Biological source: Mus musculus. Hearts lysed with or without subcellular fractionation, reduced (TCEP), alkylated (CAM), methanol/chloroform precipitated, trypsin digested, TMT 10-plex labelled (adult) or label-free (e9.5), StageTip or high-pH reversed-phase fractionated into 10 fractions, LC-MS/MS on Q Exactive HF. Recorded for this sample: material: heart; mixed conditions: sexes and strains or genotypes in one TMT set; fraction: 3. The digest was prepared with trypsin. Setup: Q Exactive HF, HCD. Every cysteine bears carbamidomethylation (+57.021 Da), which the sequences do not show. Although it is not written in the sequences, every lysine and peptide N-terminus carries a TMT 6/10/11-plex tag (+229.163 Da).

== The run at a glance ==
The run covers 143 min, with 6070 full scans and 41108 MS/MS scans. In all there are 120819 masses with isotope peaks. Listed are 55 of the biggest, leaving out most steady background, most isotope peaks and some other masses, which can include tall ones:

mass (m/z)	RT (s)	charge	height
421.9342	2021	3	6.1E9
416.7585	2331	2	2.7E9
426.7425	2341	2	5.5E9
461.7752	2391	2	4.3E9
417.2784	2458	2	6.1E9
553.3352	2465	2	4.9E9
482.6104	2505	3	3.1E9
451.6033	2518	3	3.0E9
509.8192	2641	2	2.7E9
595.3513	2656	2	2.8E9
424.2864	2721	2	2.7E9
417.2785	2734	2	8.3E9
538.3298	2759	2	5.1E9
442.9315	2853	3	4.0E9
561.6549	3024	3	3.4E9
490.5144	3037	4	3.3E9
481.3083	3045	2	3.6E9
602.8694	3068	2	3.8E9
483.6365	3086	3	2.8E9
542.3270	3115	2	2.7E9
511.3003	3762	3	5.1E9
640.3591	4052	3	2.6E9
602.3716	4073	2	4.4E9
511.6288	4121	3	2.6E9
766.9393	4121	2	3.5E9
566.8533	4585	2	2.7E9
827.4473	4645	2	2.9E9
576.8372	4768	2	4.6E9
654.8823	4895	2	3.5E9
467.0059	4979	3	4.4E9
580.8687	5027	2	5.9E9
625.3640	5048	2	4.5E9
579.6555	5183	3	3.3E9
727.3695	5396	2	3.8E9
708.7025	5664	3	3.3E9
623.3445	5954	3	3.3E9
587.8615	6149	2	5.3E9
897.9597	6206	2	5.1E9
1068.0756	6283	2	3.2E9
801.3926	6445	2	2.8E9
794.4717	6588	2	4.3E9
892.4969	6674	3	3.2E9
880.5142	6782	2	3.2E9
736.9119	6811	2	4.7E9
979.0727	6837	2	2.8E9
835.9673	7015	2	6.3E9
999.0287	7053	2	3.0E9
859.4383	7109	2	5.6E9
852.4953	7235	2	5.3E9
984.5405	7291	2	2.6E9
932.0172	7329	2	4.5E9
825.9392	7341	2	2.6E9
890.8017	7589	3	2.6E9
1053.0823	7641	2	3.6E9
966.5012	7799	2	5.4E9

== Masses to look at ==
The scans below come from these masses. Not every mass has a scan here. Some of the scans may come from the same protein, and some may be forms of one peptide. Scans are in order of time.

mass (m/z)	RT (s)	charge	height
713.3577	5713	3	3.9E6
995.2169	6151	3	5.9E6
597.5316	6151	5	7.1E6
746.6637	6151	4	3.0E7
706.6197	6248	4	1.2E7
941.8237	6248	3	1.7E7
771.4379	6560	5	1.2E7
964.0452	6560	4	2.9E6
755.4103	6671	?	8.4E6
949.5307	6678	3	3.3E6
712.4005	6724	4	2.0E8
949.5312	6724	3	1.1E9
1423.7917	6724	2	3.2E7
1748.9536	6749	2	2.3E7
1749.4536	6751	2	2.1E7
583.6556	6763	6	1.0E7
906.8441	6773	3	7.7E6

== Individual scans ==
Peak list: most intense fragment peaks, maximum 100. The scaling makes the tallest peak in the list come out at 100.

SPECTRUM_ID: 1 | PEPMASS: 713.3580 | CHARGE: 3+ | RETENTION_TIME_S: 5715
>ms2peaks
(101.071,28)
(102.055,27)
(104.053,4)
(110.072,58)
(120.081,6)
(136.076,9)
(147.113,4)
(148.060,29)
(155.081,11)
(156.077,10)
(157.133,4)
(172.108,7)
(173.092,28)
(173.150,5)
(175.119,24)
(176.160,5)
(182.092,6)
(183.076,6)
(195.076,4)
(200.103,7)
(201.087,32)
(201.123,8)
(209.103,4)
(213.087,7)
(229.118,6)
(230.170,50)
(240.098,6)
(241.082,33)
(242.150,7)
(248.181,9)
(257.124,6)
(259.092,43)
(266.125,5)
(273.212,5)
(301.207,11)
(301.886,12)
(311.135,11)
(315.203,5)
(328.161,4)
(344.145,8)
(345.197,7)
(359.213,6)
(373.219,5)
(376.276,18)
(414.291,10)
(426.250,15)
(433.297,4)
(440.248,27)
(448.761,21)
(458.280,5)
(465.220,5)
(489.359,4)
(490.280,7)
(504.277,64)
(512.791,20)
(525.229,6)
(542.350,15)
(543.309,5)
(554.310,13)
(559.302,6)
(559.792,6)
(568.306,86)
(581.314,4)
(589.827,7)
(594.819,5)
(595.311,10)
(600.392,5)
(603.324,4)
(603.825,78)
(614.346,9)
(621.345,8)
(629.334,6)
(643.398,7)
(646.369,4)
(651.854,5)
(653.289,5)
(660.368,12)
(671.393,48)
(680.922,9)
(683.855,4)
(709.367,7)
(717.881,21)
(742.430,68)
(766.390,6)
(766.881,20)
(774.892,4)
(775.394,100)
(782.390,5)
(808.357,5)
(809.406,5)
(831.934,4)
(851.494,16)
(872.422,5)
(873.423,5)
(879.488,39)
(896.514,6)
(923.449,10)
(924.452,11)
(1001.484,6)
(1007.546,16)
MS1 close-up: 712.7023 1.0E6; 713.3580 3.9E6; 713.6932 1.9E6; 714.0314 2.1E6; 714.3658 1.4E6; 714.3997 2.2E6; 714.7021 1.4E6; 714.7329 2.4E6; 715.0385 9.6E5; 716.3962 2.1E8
Match: ALQEAHQQALDDLQAEE [99%]
From: Myosin-6 (Myh6, Q02566) (or a close relative)
Assigned peaks: 775.394 [b12++], 568.306 [b8++], 603.825 [b9++], 742.430 [b5], 504.277 [b7++], 110.072 [imm(H)], 230.170 [tag ion], 671.393 [b4], 259.092 [y2-H2O], 879.488 [b6], 201.087 [internal EA], 148.060 [y1], 101.071 [imm(Q)], 173.092 [internal EA-CO], 102.055 [imm(E)], 440.248 [b6++], 717.881 [b11++], 766.881 [b12-NH3++], 1007.546 [b7], 851.494 [a6], 542.350 [b3], 660.368 [b10++], 301.207 [b1], 595.311 [b9-NH3++], 414.291 [b2], 201.123 [internal LD-CO], 344.145 [internal LDD], 643.398 [a4], 200.103 [internal QA], 172.108 [internal QA-CO], 242.150 [internal LQ], 709.367 [b11-NH3++], 559.302 [b8-H2O++], 229.118 [internal LD], 257.124 [internal QQ], 766.390 [b12-H2O++], 559.792 [b8-NH3++], 183.076 [internal EA-H2O], 273.212 [a1], 465.220 [internal AHQQ], 266.125 [internal HQ], 651.854 [b10-NH3++], 594.819 [b9-H2O++], 328.161 [internal QQA], 209.103 [internal AH], 831.934 [b13++]

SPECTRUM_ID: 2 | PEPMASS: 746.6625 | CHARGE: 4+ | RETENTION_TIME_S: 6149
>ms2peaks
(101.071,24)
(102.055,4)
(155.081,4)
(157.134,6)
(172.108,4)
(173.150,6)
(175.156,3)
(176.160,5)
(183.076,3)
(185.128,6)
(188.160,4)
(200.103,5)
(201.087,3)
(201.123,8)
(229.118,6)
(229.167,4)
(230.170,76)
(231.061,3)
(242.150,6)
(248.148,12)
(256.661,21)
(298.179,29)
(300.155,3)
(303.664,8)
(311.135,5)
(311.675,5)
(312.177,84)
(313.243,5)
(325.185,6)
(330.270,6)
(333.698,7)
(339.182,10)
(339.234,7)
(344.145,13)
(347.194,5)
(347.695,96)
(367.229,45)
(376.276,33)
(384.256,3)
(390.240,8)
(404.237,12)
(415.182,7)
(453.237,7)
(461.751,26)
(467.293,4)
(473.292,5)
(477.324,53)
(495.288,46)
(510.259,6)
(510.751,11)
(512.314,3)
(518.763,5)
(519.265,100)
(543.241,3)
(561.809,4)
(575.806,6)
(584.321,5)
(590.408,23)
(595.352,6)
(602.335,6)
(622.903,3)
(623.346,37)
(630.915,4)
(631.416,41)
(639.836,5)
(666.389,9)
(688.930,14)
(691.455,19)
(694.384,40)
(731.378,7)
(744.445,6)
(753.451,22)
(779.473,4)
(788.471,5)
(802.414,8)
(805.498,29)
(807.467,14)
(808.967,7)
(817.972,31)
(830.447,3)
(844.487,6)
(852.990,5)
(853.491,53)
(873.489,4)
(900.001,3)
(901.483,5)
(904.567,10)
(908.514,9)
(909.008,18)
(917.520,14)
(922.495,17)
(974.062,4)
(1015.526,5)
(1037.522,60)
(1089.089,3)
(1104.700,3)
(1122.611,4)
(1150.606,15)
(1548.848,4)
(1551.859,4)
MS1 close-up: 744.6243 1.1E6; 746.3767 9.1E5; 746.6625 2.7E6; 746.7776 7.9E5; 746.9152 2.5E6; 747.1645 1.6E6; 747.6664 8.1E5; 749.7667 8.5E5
Match: HQQALDDLQAEEDKVNTLTK [99%]
From: Myosin-6 (Myh6, Q02566) (or a close relative)
Assigned peaks: 519.265 [b7++], 347.695 [b4++], 312.177 [b3++], 230.170 [tag ion], 1037.522 [b7], 853.491 [y11++], 477.324 [y2], 495.288 [b2], 367.229 [b1], 631.416 [y7++], 694.384 [b4], 623.346 [b3], 376.276 [y1], 817.972 [y10++], 805.498 [y5], 461.751 [b6++], 101.071 [imm(Q)], 590.408 [y3], 753.451 [y9++], 691.455 [y4], 909.008 [y12-NH3++], 922.495 [b6], 1150.606 [b8], 917.520 [y12++], 807.467 [b5], 688.930 [y8++], 344.145 [internal LDD], 248.148 [b2++], 404.237 [b5++], 510.751 [b7-NH3++], 904.567 [y6], 339.182 [b4-NH3++], 908.514 [y12-H2O++], 666.389 [a4], 201.123 [internal LD-CO], 303.664 [b3-NH3++], 453.237 [b6-NH3++], 339.234 [a1], 808.967 [y10-H2O++], 415.182 [internal ALDD], 731.378 [internal EEDK], 510.259 [b7-H2O++], 575.806 [b8++], 744.445 [y9-H2O++], 157.134 [internal AL-CO], 595.352 [a3], 602.335 [internal EDK], 229.118 [internal LD], 242.150 [internal LQ], 844.487 [y11-H2O++], 185.128 [internal AL], 788.471 [y5-NH3], 200.103 [internal QA], 639.836 [b9++], 473.292 [internal DK], 584.321 [internal EDK-H2O], 1122.611 [a8], 467.293 [a2], 172.108 [internal QA-CO], 102.055 [imm(E)], 974.062 [y13++], 779.473 [a5], 201.087 [internal AE], 622.903 [y7-NH3++], 231.061 [internal DD], 183.076 [internal AE-H2O], 830.447 [y18+++], 1089.089 [y15++], 300.155 [internal ALD]

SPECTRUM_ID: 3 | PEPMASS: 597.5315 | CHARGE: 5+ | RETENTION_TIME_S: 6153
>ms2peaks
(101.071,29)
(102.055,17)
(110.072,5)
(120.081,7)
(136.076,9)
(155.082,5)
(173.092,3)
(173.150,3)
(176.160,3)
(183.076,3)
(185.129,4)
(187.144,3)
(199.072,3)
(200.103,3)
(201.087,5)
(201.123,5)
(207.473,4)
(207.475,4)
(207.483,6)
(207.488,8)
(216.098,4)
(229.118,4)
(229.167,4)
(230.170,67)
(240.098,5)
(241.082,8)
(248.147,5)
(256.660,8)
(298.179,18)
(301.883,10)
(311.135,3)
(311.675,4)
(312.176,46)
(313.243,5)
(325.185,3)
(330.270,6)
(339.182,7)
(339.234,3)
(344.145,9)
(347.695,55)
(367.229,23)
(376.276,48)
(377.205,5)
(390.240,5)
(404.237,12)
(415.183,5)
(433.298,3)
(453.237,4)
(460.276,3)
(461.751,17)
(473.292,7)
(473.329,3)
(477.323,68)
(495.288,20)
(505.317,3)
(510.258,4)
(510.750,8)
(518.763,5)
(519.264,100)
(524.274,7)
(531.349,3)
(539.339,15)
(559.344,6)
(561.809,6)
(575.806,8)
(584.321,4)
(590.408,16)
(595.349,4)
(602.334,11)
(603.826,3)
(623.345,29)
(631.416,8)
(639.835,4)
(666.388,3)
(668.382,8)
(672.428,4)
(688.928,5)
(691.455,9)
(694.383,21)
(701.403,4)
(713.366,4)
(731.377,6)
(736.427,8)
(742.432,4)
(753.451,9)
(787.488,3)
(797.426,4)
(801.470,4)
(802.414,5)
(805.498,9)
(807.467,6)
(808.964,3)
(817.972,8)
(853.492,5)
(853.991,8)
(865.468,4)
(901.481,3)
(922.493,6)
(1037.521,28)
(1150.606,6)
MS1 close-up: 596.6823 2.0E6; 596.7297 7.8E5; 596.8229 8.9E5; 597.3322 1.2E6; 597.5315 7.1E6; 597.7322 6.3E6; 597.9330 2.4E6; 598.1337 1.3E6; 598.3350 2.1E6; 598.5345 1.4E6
The same neutral mass as scan 2, in a different charge state and at about the same time. Recurring here: scan 2's y3, y4, y5, y7++, y8++, y9++, y10++ and y11++.
Match: HQQALDDLQAEEDKVNTLTK [99%]
From: Myosin-6 (Myh6, Q02566) (or a close relative)
Assigned peaks: 519.264 [b7++], 477.323 [y2], 230.170 [tag ion], 347.695 [b4++], 376.276 [y1], 312.176 [b3++], 101.071 [imm(Q)], 623.345 [b3], 1037.521 [b7], 367.229 [b1], 694.383 [b4], 495.288 [b2], 461.751 [b6++], 102.055 [imm(E)], 590.408 [y3], 404.237 [b5++], 602.334 [internal EDK], 344.145 [internal LDD], 805.498 [y5], 691.455 [y4], 753.451 [y9++], 631.416 [y7++], 575.806 [b8++], 853.991 [y11++ isotope], 817.972 [y10++], 510.750 [b7-NH3++], 473.292 [internal DK], 339.182 [b4-NH3++], 922.493 [b6], 807.467 [b5], 731.377 [internal EEDK], 1150.606 [b8], 853.492 [y11++], 415.183 [internal ALDD], 201.123 [internal LD-CO], 688.928 [y8++], 248.147 [b2++], 201.087 [internal AE], 110.072 [imm(H)], 639.835 [b9++], 584.321 [internal EDK-H2O], 701.403 [internal EDKV], 595.349 [a3], 510.258 [b7-H2O++], 216.098 [internal NT], 672.428 [internal KVNT], 185.129 [internal AL], 453.237 [b6-NH3++], 229.118 [internal LD], 183.076 [internal AE-H2O], 666.388 [a4], 339.234 [a1], 173.092 [internal AE-CO], 787.488 [y5-H2O], 200.103 [internal QA], 808.964 [y10-H2O++]

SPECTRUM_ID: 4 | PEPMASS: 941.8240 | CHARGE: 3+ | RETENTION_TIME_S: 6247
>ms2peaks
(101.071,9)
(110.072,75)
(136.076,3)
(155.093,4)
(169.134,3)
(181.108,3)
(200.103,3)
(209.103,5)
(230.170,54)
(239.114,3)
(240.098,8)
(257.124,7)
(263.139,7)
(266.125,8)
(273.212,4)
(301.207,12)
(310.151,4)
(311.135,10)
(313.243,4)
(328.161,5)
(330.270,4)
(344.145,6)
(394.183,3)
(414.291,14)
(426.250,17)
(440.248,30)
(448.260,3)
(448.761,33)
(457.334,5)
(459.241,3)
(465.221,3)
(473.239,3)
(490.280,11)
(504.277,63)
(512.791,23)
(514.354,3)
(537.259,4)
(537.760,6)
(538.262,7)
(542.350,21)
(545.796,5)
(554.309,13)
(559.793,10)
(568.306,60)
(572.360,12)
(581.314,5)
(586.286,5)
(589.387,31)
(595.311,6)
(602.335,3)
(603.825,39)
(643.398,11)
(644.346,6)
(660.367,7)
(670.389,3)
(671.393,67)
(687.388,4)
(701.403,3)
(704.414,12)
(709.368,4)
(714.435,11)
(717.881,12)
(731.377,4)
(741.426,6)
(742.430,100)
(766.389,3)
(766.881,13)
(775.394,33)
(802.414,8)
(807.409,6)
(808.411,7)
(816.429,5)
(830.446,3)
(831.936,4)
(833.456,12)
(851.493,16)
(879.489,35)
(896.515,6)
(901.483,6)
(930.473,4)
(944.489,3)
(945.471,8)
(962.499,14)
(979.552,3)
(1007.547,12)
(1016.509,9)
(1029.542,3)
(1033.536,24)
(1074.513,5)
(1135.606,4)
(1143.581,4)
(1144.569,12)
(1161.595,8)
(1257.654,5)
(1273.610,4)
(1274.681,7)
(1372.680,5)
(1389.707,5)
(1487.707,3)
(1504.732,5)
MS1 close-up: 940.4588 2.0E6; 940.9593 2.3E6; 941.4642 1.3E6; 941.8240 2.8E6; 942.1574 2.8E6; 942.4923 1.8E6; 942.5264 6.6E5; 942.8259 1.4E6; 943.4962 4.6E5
Compared with scan 1, this peptide measures about 685.40 Da heavier. The peaks in common include scan 1's b7, b7++, b8++, b9++, b10++, b11++, b12++ and b13++. Moved by the same mass: scan 1's y1 to 833.456 (y5 here).
Match: ALQEAHQQALDDLQAEEDKVN [99%]
From: Myosin-6 (Myh6, Q02566) (or a close relative)
Assigned peaks: 742.430 [b5], 110.072 [imm(H)], 671.393 [b4], 504.277 [b7++], 568.306 [b8++], 230.170 [tag ion], 603.825 [b9++], 879.489 [b6], 775.394 [b12++], 589.387 [y3], 440.248 [b6++], 1033.536 [y7], 542.350 [b3], 851.493 [a6], 962.499 [y6], 414.291 [b2], 766.881 [b12-NH3++], 572.360 [y3-NH3], 717.881 [b11++], 1144.569 [y8-NH3], 301.207 [b1], 833.456 [y5], 704.414 [y4], 1007.547 [b7], 714.435 [a5], 643.398 [a4], 559.793 [b8-NH3++], 101.071 [imm(Q)], 1016.509 [y7-NH3], 266.125 [internal HQ], 945.471 [y6-NH3], 1161.595 [y8], 257.124 [internal QQ], 1274.681 [y9], 660.367 [b10++], 595.311 [b9-NH3++], 344.145 [internal LDD], 457.334 [internal KV], 1372.680 [y10-NH3], 209.103 [internal AH], 816.429 [y5-NH3], 1389.707 [y10], 1504.732 [y11], 1257.654 [y9-NH3], 328.161 [internal QQA], 709.368 [b11-NH3++], 1135.606 [b8], 273.212 [a1], 731.377 [internal EEDK], 687.388 [y4-NH3], 1143.581 [y8-H2O], 831.936 [b13++], 394.183 [internal HQQ], 766.389 [b12-H2O++], 473.239 [y6-NH3++], 979.552 [a7], 1487.707 [y11-NH3], 181.108 [internal AH-CO], 602.335 [internal EDK], 701.403 [internal EDKV], 514.354 [a3], 465.221 [internal AHQQ], 200.103 [internal QA], 944.489 [y6-H2O]

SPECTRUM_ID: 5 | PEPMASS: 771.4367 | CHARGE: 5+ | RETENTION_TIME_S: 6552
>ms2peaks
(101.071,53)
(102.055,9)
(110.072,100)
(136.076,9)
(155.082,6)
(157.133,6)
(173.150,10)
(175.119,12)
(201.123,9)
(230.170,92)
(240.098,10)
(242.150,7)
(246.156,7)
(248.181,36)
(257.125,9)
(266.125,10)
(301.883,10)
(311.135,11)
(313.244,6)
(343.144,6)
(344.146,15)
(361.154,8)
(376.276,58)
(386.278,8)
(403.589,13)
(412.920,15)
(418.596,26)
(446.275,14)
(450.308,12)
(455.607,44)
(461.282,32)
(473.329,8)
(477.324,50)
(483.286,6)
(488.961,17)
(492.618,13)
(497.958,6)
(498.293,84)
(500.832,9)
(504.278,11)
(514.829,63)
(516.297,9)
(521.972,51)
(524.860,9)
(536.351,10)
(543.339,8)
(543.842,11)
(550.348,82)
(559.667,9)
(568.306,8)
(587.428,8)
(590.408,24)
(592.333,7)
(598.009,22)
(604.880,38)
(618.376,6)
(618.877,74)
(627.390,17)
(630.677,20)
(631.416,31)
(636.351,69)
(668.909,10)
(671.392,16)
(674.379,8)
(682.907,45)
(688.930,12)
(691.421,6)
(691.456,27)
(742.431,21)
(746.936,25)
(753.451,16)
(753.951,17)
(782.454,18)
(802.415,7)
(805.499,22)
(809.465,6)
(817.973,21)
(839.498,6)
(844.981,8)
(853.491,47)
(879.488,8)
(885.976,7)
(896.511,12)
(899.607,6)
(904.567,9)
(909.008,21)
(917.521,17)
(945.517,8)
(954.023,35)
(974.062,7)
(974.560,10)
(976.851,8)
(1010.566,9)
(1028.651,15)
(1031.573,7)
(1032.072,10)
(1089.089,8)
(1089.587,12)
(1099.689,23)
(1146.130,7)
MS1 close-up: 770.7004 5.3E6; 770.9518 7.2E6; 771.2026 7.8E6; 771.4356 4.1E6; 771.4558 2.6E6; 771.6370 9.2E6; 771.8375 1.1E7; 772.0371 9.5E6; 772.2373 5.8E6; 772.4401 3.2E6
Compared with scan 3, the neutral mass is about 869.53 Da heavier. Recurring here: scan 3's y3, y4, y5, y7++, y8++, y9++, y10++ and y11++. Moved by the same mass, divided by the ion's charge: that scan's b2++ to 682.907 (b8++ here), b3++ to 746.936 (b9++ here), b4++ to 782.454 (b10++ here), b6++ to 896.511 (b12++ here), b7++ to 954.023 (b13++ here).
Match: KALQEAHQQALDDLQAEEDKVNTLTK [99%]
From: Myosin-6 (Myh6, Q02566) (or a close relative)
Assigned peaks: 110.072 [imm(H)], 230.170 [tag ion], 498.293 [b9+++], 550.348 [b6++], 618.877 [b7++], 636.351 [b13+++], 514.829 [b5++], 376.276 [y1], 101.071 [imm(Q)], 521.972 [b10+++], 477.324 [y2], 853.491 [y11++], 682.907 [b8++], 455.607 [b8+++], 954.023 [b13++], 631.416 [y7++], 691.456 [y4], 746.936 [b9++], 590.408 [y3], 1099.689 [b6], 598.009 [b12+++], 805.499 [y5], 909.008 [y12-NH3++], 817.973 [y10++], 782.454 [b10++], 753.951 [y9++ isotope], 917.521 [y12++], 753.451 [y9++], 412.920 [b7+++], 344.146 [internal LDD], 1028.651 [b5], 1089.587 [y25+++], 688.930 [y8++], 896.511 [b12++], 450.308 [b4++], 1032.072 [y14++ isotope], 974.560 [y13++ isotope], 266.125 [internal HQ], 559.667 [b11+++], 257.125 [internal QQ], 1010.566 [b14++], 904.567 [y6], 102.055 [imm(E)], 386.278 [b3++], 945.517 [b13-NH3++], 587.428 [b1], 1089.089 [y15++], 844.981 [y11-NH3++], 974.062 [y13++], 1031.573 [y14++], 242.150 [internal LQ], 809.465 [y10-NH3++], 899.607 [b4]

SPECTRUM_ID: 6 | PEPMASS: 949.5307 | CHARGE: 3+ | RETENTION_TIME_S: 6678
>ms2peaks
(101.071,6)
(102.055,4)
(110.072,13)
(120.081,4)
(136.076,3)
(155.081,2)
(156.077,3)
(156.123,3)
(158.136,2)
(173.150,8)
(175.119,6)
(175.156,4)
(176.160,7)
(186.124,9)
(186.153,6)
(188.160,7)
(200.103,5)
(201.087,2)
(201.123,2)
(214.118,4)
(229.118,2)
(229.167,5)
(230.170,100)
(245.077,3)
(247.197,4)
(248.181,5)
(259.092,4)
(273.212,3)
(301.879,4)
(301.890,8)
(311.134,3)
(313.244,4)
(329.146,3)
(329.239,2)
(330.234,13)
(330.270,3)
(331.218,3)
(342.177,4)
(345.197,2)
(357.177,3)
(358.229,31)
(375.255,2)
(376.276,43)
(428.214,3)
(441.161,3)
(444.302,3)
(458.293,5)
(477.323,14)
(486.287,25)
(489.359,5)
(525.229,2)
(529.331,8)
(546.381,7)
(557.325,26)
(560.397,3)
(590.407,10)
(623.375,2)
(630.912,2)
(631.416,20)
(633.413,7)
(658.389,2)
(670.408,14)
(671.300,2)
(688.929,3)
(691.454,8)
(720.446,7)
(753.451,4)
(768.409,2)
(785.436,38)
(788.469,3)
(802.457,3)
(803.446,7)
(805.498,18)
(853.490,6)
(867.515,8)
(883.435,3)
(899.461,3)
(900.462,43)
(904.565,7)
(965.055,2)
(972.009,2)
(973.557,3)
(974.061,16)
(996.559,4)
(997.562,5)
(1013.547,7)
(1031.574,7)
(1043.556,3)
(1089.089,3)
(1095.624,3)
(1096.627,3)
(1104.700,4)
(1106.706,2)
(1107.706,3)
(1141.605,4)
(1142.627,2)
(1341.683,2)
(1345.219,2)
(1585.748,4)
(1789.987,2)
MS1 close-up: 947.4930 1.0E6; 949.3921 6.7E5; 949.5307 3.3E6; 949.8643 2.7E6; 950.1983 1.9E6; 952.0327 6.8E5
Relative to scan 2, this peptide measures about 137.05 Da lighter. Recurring here: that scan's y5, y6, y7++, y8++, y9++, y11++, y13++ and y15++. Moved by the same mass: that scan's b2 to 358.229 (b1 here), b3 to 486.287 (b2 here), b4 to 557.325 (b3 here), b5 to 670.408 (b4 here), b6 to 785.436 (b5 here).
Match: QQALDDLQAEEDKVNTLTK [99%]
From: Myosin-6 (Myh6, Q02566) (or a close relative)
Assigned peaks: 230.170 [tag ion], 376.276 [y1], 900.462 [b6], 785.436 [b5], 358.229 [b1], 557.325 [b3], 486.287 [b2], 631.416 [y7++], 805.498 [y5], 974.061 [y13++], 670.408 [b4], 477.323 [y2], 330.234 [a1], 590.407 [y3], 186.124 [internal VN-CO], 529.331 [a3], 691.454 [y4], 1013.547 [b7], 904.565 [y6], 1031.574 [y14++], 101.071 [imm(Q)], 853.490 [y11++], 200.103 [internal QA], 458.293 [a2], 102.055 [imm(E)], 1585.748 [b12], 214.118 [internal VN], 753.451 [y9++], 1141.605 [b8], 259.092 [internal EE], 883.435 [b6-NH3], 329.146 [internal QAE], 357.177 [internal DLQ], 245.077 [internal ED], 688.929 [y8++], 1089.089 [y15++], 788.469 [y5-NH3], 311.134 [internal QAE-H2O], 428.214 [internal QALD], 201.123 [internal LD-CO], 1341.683 [b10], 965.055 [y13-H2O++], 972.009 [b13++], 768.409 [b5-NH3], 229.118 [internal LD], 201.087 [internal AE]

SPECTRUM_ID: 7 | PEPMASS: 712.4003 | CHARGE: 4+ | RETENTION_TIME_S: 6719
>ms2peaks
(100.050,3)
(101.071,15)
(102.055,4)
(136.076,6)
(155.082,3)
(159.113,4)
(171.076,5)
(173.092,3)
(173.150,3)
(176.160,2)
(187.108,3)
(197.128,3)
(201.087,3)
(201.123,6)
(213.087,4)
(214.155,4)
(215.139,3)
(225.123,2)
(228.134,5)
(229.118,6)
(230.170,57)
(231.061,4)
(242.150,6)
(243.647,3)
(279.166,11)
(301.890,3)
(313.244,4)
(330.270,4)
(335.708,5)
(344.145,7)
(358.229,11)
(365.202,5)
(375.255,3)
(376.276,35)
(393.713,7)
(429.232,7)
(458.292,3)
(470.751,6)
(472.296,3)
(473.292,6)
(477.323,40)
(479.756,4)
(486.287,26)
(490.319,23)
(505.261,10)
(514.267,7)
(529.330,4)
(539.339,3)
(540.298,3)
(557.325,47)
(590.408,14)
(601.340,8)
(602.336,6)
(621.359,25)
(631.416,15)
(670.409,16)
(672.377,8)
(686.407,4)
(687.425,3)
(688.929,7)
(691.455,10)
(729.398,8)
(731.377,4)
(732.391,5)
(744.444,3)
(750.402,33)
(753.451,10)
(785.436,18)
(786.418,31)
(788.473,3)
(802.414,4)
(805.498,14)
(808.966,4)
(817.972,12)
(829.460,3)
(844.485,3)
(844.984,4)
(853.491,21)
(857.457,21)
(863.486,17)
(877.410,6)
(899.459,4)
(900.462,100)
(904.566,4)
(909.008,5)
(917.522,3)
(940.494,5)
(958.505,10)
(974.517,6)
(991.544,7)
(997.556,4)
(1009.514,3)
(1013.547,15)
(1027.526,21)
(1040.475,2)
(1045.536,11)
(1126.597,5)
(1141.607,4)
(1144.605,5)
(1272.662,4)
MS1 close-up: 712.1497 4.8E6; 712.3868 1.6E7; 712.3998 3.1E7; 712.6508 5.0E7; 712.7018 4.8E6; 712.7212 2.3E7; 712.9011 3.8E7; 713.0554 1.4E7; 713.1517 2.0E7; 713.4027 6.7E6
The same neutral mass as scan 6, in a different charge state. The peaks in common include scan 6's y3, y4, y5, y6, y7++, y8++, y9++ and y11++.
Match: QQALDDLQAEEDKVNTLTK [99%]
From: Myosin-6 (Myh6, Q02566) (or a close relative)
Assigned peaks: 900.462 [b6], 230.170 [tag ion], 557.325 [b3], 477.323 [y2], 376.276 [y1], 486.287 [b2], 853.491 [y11++], 785.436 [b5], 670.409 [b4], 631.416 [y7++], 101.071 [imm(Q)], 1013.547 [b7], 590.408 [y3], 805.498 [y5], 817.972 [y10++], 358.229 [b1], 691.455 [y4], 753.451 [y9++], 344.145 [internal LDD], 688.929 [y8++], 473.292 [internal DK], 229.118 [internal LD], 201.123 [internal LD-CO], 602.336 [internal EDK], 242.150 [internal LQ], 909.008 [y12-NH3++], 102.055 [imm(E)], 529.330 [a3], 844.984 [y11-NH3++], 904.566 [y6], 686.407 [internal DKVN], 808.966 [y10-H2O++], 731.377 [internal EEDK], 1141.607 [b8], 231.061 [internal DD], 214.155 [internal LQ-CO], 917.522 [y12++], 173.092 [internal AE-CO], 844.485 [y11-H2O++], 201.087 [internal AE], 197.128 [internal TL-H2O], 744.444 [y9-H2O++], 215.139 [internal TL], 540.298 [b3-NH3], 458.292 [a2], 788.473 [y5-NH3]

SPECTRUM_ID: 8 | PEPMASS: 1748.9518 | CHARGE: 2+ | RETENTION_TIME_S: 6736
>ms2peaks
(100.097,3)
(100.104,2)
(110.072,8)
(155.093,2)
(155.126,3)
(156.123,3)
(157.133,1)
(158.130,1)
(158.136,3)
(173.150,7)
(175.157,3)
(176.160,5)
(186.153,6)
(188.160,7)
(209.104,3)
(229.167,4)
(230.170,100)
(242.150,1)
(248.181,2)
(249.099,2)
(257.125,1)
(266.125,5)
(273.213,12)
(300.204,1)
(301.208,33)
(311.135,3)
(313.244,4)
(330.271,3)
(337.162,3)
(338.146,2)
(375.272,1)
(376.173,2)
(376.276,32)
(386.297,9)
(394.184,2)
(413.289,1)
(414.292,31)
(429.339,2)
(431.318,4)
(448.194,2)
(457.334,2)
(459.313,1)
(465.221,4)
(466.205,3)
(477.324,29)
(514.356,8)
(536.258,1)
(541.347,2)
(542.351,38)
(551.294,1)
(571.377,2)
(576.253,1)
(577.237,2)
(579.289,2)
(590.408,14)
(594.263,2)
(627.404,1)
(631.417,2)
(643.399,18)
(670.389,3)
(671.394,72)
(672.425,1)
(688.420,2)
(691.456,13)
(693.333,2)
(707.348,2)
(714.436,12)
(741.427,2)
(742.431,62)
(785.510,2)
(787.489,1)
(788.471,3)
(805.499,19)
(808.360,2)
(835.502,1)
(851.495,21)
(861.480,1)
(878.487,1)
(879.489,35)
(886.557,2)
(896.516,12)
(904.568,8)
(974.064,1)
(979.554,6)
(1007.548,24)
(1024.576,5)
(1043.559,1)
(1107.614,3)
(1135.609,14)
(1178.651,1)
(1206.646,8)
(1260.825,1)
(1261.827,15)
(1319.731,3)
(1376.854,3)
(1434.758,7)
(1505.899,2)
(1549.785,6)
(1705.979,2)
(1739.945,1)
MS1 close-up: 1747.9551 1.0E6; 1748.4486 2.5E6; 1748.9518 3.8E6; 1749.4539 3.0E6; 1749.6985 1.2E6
Match: ALQEAHQQALDDLQAEEDKVNTLTK picked at isotope +1 [99%]
From: Myosin-6 (Myh6, Q02566) (or a close relative)
Assigned peaks: 230.170 [tag ion], 671.394 [b4], 742.431 [b5], 542.351 [b3], 879.489 [b6], 301.208 [b1], 376.276 [y1], 414.292 [b2], 477.324 [y2], 1007.548 [b7], 851.495 [a6], 805.499 [y5], 643.399 [a4], 1261.827 [y7], 590.408 [y3], 1135.609 [b8], 691.456 [y4], 273.213 [a1], 714.436 [a5], 386.297 [a2], 110.072 [imm(H)], 514.356 [a3], 904.568 [y6], 1206.646 [b9], 1434.758 [b11], 1549.785 [b12], 979.554 [a7], 266.125 [internal HQ], 465.221 [internal AHQQ], 209.104 [internal AH], 1376.854 [y8], 1319.731 [b10], 788.471 [y5-NH3], 337.162 [internal AHQ], 1107.614 [a8], 466.205 [internal QEAH], 571.377 [internal KVN], 1505.899 [y9], 394.184 [internal HQQ], 457.334 [internal KV], 886.557 [y6-H2O], 429.339 [internal KV-CO], 1705.979 [y11], 338.146 [internal EAH], 1178.651 [a9], 242.150 [internal LQ], 974.064 [y13++], 459.313 [y2-H2O], 1739.945 [precursor-NH3++], 257.125 [internal QQ], 787.489 [y5-H2O], 672.425 [internal KVNT], 861.480 [b6-H2O]

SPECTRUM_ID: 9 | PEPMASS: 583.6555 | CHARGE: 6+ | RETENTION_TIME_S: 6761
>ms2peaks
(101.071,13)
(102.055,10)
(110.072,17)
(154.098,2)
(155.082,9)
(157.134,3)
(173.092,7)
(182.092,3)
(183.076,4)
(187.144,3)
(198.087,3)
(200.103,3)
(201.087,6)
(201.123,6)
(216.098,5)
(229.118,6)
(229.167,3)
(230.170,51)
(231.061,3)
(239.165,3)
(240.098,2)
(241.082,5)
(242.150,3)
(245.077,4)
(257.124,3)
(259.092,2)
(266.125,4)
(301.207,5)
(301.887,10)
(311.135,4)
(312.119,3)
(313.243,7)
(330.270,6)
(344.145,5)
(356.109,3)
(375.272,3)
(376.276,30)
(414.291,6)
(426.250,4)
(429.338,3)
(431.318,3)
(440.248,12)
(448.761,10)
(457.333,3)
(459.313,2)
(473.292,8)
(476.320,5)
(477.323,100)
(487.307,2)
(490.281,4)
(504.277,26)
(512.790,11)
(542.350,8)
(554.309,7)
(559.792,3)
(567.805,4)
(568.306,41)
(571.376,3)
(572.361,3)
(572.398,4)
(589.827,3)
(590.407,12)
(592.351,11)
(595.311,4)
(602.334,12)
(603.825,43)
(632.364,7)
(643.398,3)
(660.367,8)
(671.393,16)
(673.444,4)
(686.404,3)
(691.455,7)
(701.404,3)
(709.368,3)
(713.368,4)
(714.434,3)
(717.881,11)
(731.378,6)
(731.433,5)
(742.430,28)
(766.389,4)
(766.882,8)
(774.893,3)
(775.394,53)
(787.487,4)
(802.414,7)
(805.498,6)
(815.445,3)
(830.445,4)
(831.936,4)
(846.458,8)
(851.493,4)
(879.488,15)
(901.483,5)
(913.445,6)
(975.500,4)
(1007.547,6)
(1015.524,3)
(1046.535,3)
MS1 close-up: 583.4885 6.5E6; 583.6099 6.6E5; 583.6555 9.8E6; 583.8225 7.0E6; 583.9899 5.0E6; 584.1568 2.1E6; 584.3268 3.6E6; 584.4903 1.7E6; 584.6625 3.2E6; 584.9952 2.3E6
Match: ALQEAHQQALDDLQAEEDKVNTLTK picked at isotope +1 [99%]
From: Myosin-6 (Myh6, Q02566) (or a close relative)
Assigned peaks: 477.323 [y2], 775.394 [b12++], 230.170 [tag ion], 603.825 [b9++], 568.306 [b8++], 376.276 [y1], 742.430 [b5], 504.277 [b7++], 110.072 [imm(H)], 671.393 [b4], 879.488 [b6], 101.071 [imm(Q)], 590.407 [y3], 602.334 [internal EDK], 440.248 [b6++], 717.881 [b11++], 102.055 [imm(E)], 766.882 [b12-NH3++], 542.350 [b3], 473.292 [internal DK], 660.367 [b10++], 691.455 [y4], 173.092 [internal EA-CO], 731.378 [internal EEDK], 805.498 [y5], 201.123 [internal LD-CO], 1007.547 [b7], 229.118 [internal LD], 414.291 [b2], 201.087 [internal EA], 344.145 [internal LDD], 241.082 [internal EE-H2O], 216.098 [internal NT], 301.207 [b1], 595.311 [b9-NH3++], 787.487 [y5-H2O], 183.076 [internal EA-H2O], 831.936 [b13++], 245.077 [internal ED], 572.398 [y3-H2O], 851.493 [a6], 266.125 [internal HQ], 673.444 [y4-H2O], 766.389 [b12-H2O++], 701.404 [internal EDKV], 559.792 [b8-NH3++], 457.333 [internal KV], 686.404 [internal DKVN], 643.398 [a4], 714.434 [a5], 572.361 [internal DKV], 257.124 [internal QQ], 200.103 [internal QA], 429.338 [internal KV-CO], 242.150 [internal LQ], 231.061 [internal DD], 198.087 [internal NT-H2O], 571.376 [internal KVN], 239.165 [y2++], 709.368 [b11-NH3++], 459.313 [y2-H2O], 259.092 [internal EE]

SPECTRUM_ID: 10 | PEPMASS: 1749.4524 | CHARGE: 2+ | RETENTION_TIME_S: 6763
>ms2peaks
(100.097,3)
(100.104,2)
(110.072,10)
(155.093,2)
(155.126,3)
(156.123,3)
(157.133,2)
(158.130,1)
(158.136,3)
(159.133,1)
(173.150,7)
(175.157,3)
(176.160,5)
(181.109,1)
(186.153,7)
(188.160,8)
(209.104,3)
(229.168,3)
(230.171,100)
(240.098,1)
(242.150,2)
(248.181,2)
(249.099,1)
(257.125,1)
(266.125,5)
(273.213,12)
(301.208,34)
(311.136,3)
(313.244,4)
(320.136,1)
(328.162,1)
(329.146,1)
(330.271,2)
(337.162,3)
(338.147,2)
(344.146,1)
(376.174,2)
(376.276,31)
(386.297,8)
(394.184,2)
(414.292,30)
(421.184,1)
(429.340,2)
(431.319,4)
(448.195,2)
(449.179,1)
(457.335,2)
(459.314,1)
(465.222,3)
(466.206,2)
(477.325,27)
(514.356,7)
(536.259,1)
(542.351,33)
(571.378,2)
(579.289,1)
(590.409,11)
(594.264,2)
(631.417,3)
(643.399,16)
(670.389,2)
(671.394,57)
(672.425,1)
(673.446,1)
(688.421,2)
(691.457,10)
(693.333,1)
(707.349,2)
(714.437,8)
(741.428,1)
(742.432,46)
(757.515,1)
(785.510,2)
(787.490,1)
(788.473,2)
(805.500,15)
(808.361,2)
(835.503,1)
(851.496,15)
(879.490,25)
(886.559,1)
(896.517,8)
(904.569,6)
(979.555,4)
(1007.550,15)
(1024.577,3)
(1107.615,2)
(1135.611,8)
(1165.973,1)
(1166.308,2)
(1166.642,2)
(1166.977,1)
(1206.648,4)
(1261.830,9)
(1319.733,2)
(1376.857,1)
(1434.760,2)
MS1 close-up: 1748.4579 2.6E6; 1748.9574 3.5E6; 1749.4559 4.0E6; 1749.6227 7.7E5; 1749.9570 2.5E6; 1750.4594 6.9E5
Match: ALQEAHQQALDDLQAEEDKVNTLTK picked at isotope +2 [98%]
From: Myosin-6 (Myh6, Q02566) (or a close relative)
Assigned peaks: 230.171 [tag ion], 671.394 [b4], 742.432 [b5], 301.208 [b1], 542.351 [b3], 376.276 [y1], 414.292 [b2], 477.325 [y2], 879.490 [b6], 643.399 [a4], 851.496 [a6], 1007.550 [b7], 805.500 [y5], 273.213 [a1], 590.409 [y3], 691.457 [y4], 110.072 [imm(H)], 1261.830 [y7], 714.437 [a5], 386.297 [a2], 1135.611 [b8], 514.356 [a3], 904.569 [y6], 266.125 [internal HQ], 1206.648 [b9], 979.555 [a7], 209.104 [internal AH], 465.222 [internal AHQQ], 337.162 [internal AHQ], 311.136 [internal QEA-H2O], 466.206 [internal QEAH], 1434.760 [b11], 571.378 [internal KVN], 788.473 [y5-NH3], 394.184 [internal HQQ], 1107.615 [a8], 457.335 [internal KV], 1319.733 [b10], 242.150 [internal LQ], 338.147 [internal EAH], 429.340 [internal KV-CO], 1376.857 [y8], 886.559 [y6-H2O], 328.162 [internal QQA], 459.314 [y2-H2O], 257.125 [internal QQ], 320.136 [internal EAH-H2O], 329.146 [internal QEA], 344.146 [internal LDD], 181.109 [internal AH-CO], 673.446 [y4-H2O], 787.490 [y5-H2O], 672.425 [internal KVNT]

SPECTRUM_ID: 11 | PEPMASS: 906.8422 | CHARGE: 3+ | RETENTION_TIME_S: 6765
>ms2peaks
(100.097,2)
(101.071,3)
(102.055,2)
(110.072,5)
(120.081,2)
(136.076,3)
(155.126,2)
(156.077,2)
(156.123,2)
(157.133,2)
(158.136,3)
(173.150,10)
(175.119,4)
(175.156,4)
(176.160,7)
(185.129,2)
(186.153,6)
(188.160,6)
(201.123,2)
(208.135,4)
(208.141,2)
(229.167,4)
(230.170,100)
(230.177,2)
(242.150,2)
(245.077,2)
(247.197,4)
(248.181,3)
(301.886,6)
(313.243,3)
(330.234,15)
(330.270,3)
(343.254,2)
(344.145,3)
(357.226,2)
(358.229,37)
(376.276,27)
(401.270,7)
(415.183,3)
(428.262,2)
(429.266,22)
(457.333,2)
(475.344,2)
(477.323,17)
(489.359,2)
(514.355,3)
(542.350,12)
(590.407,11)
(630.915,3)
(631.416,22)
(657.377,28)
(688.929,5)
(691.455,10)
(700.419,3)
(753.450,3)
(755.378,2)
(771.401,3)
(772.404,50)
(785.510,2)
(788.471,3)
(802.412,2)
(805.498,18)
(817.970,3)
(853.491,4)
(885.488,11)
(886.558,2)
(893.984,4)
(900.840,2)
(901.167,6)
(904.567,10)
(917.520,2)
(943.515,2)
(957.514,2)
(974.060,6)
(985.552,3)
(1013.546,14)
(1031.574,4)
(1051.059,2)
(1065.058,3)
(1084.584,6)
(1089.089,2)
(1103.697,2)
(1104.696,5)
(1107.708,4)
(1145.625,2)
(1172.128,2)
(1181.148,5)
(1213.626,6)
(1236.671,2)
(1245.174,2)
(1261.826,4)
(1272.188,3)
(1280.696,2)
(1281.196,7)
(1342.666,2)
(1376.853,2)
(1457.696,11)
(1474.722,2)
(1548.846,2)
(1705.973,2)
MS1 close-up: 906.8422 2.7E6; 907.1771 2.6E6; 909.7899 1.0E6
Relative to scan 6, this peptide measures about 128.07 Da lighter. Recurring here: that scan's y6, y7++, y8++, y9++, y11++, y13++, y14++ and y15++. Moved by the same mass: scan 6's b3 to 429.266 (b2 here), b4 to 542.350 (b3 here), b5 to 657.377 (b4 here), b6 to 772.404 (b5 here), b7 to 885.488 (b6 here).
Match: QALDDLQAEEDKVNTLTK [99%]
From: Myosin-6 (Myh6, Q02566) (or a close relative)
Assigned peaks: 230.170 [tag ion], 772.404 [b5], 358.229 [b1], 657.377 [b4], 376.276 [y1], 631.416 [y7++], 429.266 [b2], 805.498 [y5], 477.323 [y2], 330.234 [a1], 1013.546 [b7], 542.350 [b3], 885.488 [b6], 590.407 [y3], 1457.696 [b11], 904.567 [y6], 691.455 [y4], 401.270 [a2], 1084.584 [b8], 974.060 [y13++], 1213.626 [b9], 901.167 [precursor-NH3+++], 688.929 [y8++], 1181.148 [y17++], 853.491 [y11++], 1261.826 [y7], 1031.574 [y14++], 985.552 [a7], 344.145 [internal LDD], 788.471 [y5-NH3], 817.970 [y10++], 415.183 [internal ALDD], 514.355 [a3], 101.071 [imm(Q)], 753.450 [y9++], 1065.058 [b15++], 1089.089 [y15++], 1342.666 [b10], 185.129 [internal AL], 755.378 [b5-NH3], 457.333 [internal KV], 1172.128 [b17++], 242.150 [internal LQ], 157.133 [internal AL-CO], 1376.853 [y8], 245.077 [internal ED], 917.520 [y12++], 1705.973 [y11], 900.840 [precursor-H2O+++], 957.514 [b13++], 886.558 [y6-H2O], 102.055 [imm(E)], 1145.625 [y16++]

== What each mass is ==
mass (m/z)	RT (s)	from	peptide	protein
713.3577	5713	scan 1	ALQEAHQQALDDLQAEE	Myh6 (or a close relative)
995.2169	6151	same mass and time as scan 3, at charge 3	HQQALDDLQAEEDKVNTLTK	Myh6 (or a close relative)
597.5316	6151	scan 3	HQQALDDLQAEEDKVNTLTK	Myh6 (or a close relative)
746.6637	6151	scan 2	HQQALDDLQAEEDKVNTLTK	Myh6 (or a close relative)
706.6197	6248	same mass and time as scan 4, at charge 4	ALQEAHQQALDDLQAEEDKVN	Myh6 (or a close relative)
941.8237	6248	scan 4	ALQEAHQQALDDLQAEEDKVN	Myh6 (or a close relative)
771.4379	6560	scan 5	KALQEAHQQALDDLQAEEDKVNTLTK	Myh6 (or a close relative)
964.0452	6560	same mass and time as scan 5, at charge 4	KALQEAHQQALDDLQAEEDKVNTLTK	Myh6 (or a close relative)
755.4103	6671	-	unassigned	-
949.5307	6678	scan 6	QQALDDLQAEEDKVNTLTK	Myh6 (or a close relative)
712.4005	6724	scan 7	QQALDDLQAEEDKVNTLTK	Myh6 (or a close relative)
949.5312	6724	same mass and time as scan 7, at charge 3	QQALDDLQAEEDKVNTLTK	Myh6 (or a close relative)
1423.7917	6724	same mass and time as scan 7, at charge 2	QQALDDLQAEEDKVNTLTK	Myh6 (or a close relative)
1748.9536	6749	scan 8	ALQEAHQQALDDLQAEEDKVNTLTK picked at isotope +1	Myh6 (or a close relative)
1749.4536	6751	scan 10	ALQEAHQQALDDLQAEEDKVNTLTK picked at isotope +2	Myh6 (or a close relative)
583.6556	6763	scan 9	ALQEAHQQALDDLQAEEDKVNTLTK picked at isotope +1	Myh6 (or a close relative)
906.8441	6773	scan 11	QALDDLQAEEDKVNTLTK	Myh6 (or a close relative)

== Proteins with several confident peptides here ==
- Scans 1, 2, 3, 4, 5, 6, 7, 8, 9, 10 and 11: 7 peptides of Myosin-6 (Myh6, Q02566). These scans cover residues 999-1024 of its 1938 residues. Each could also come from a close relative.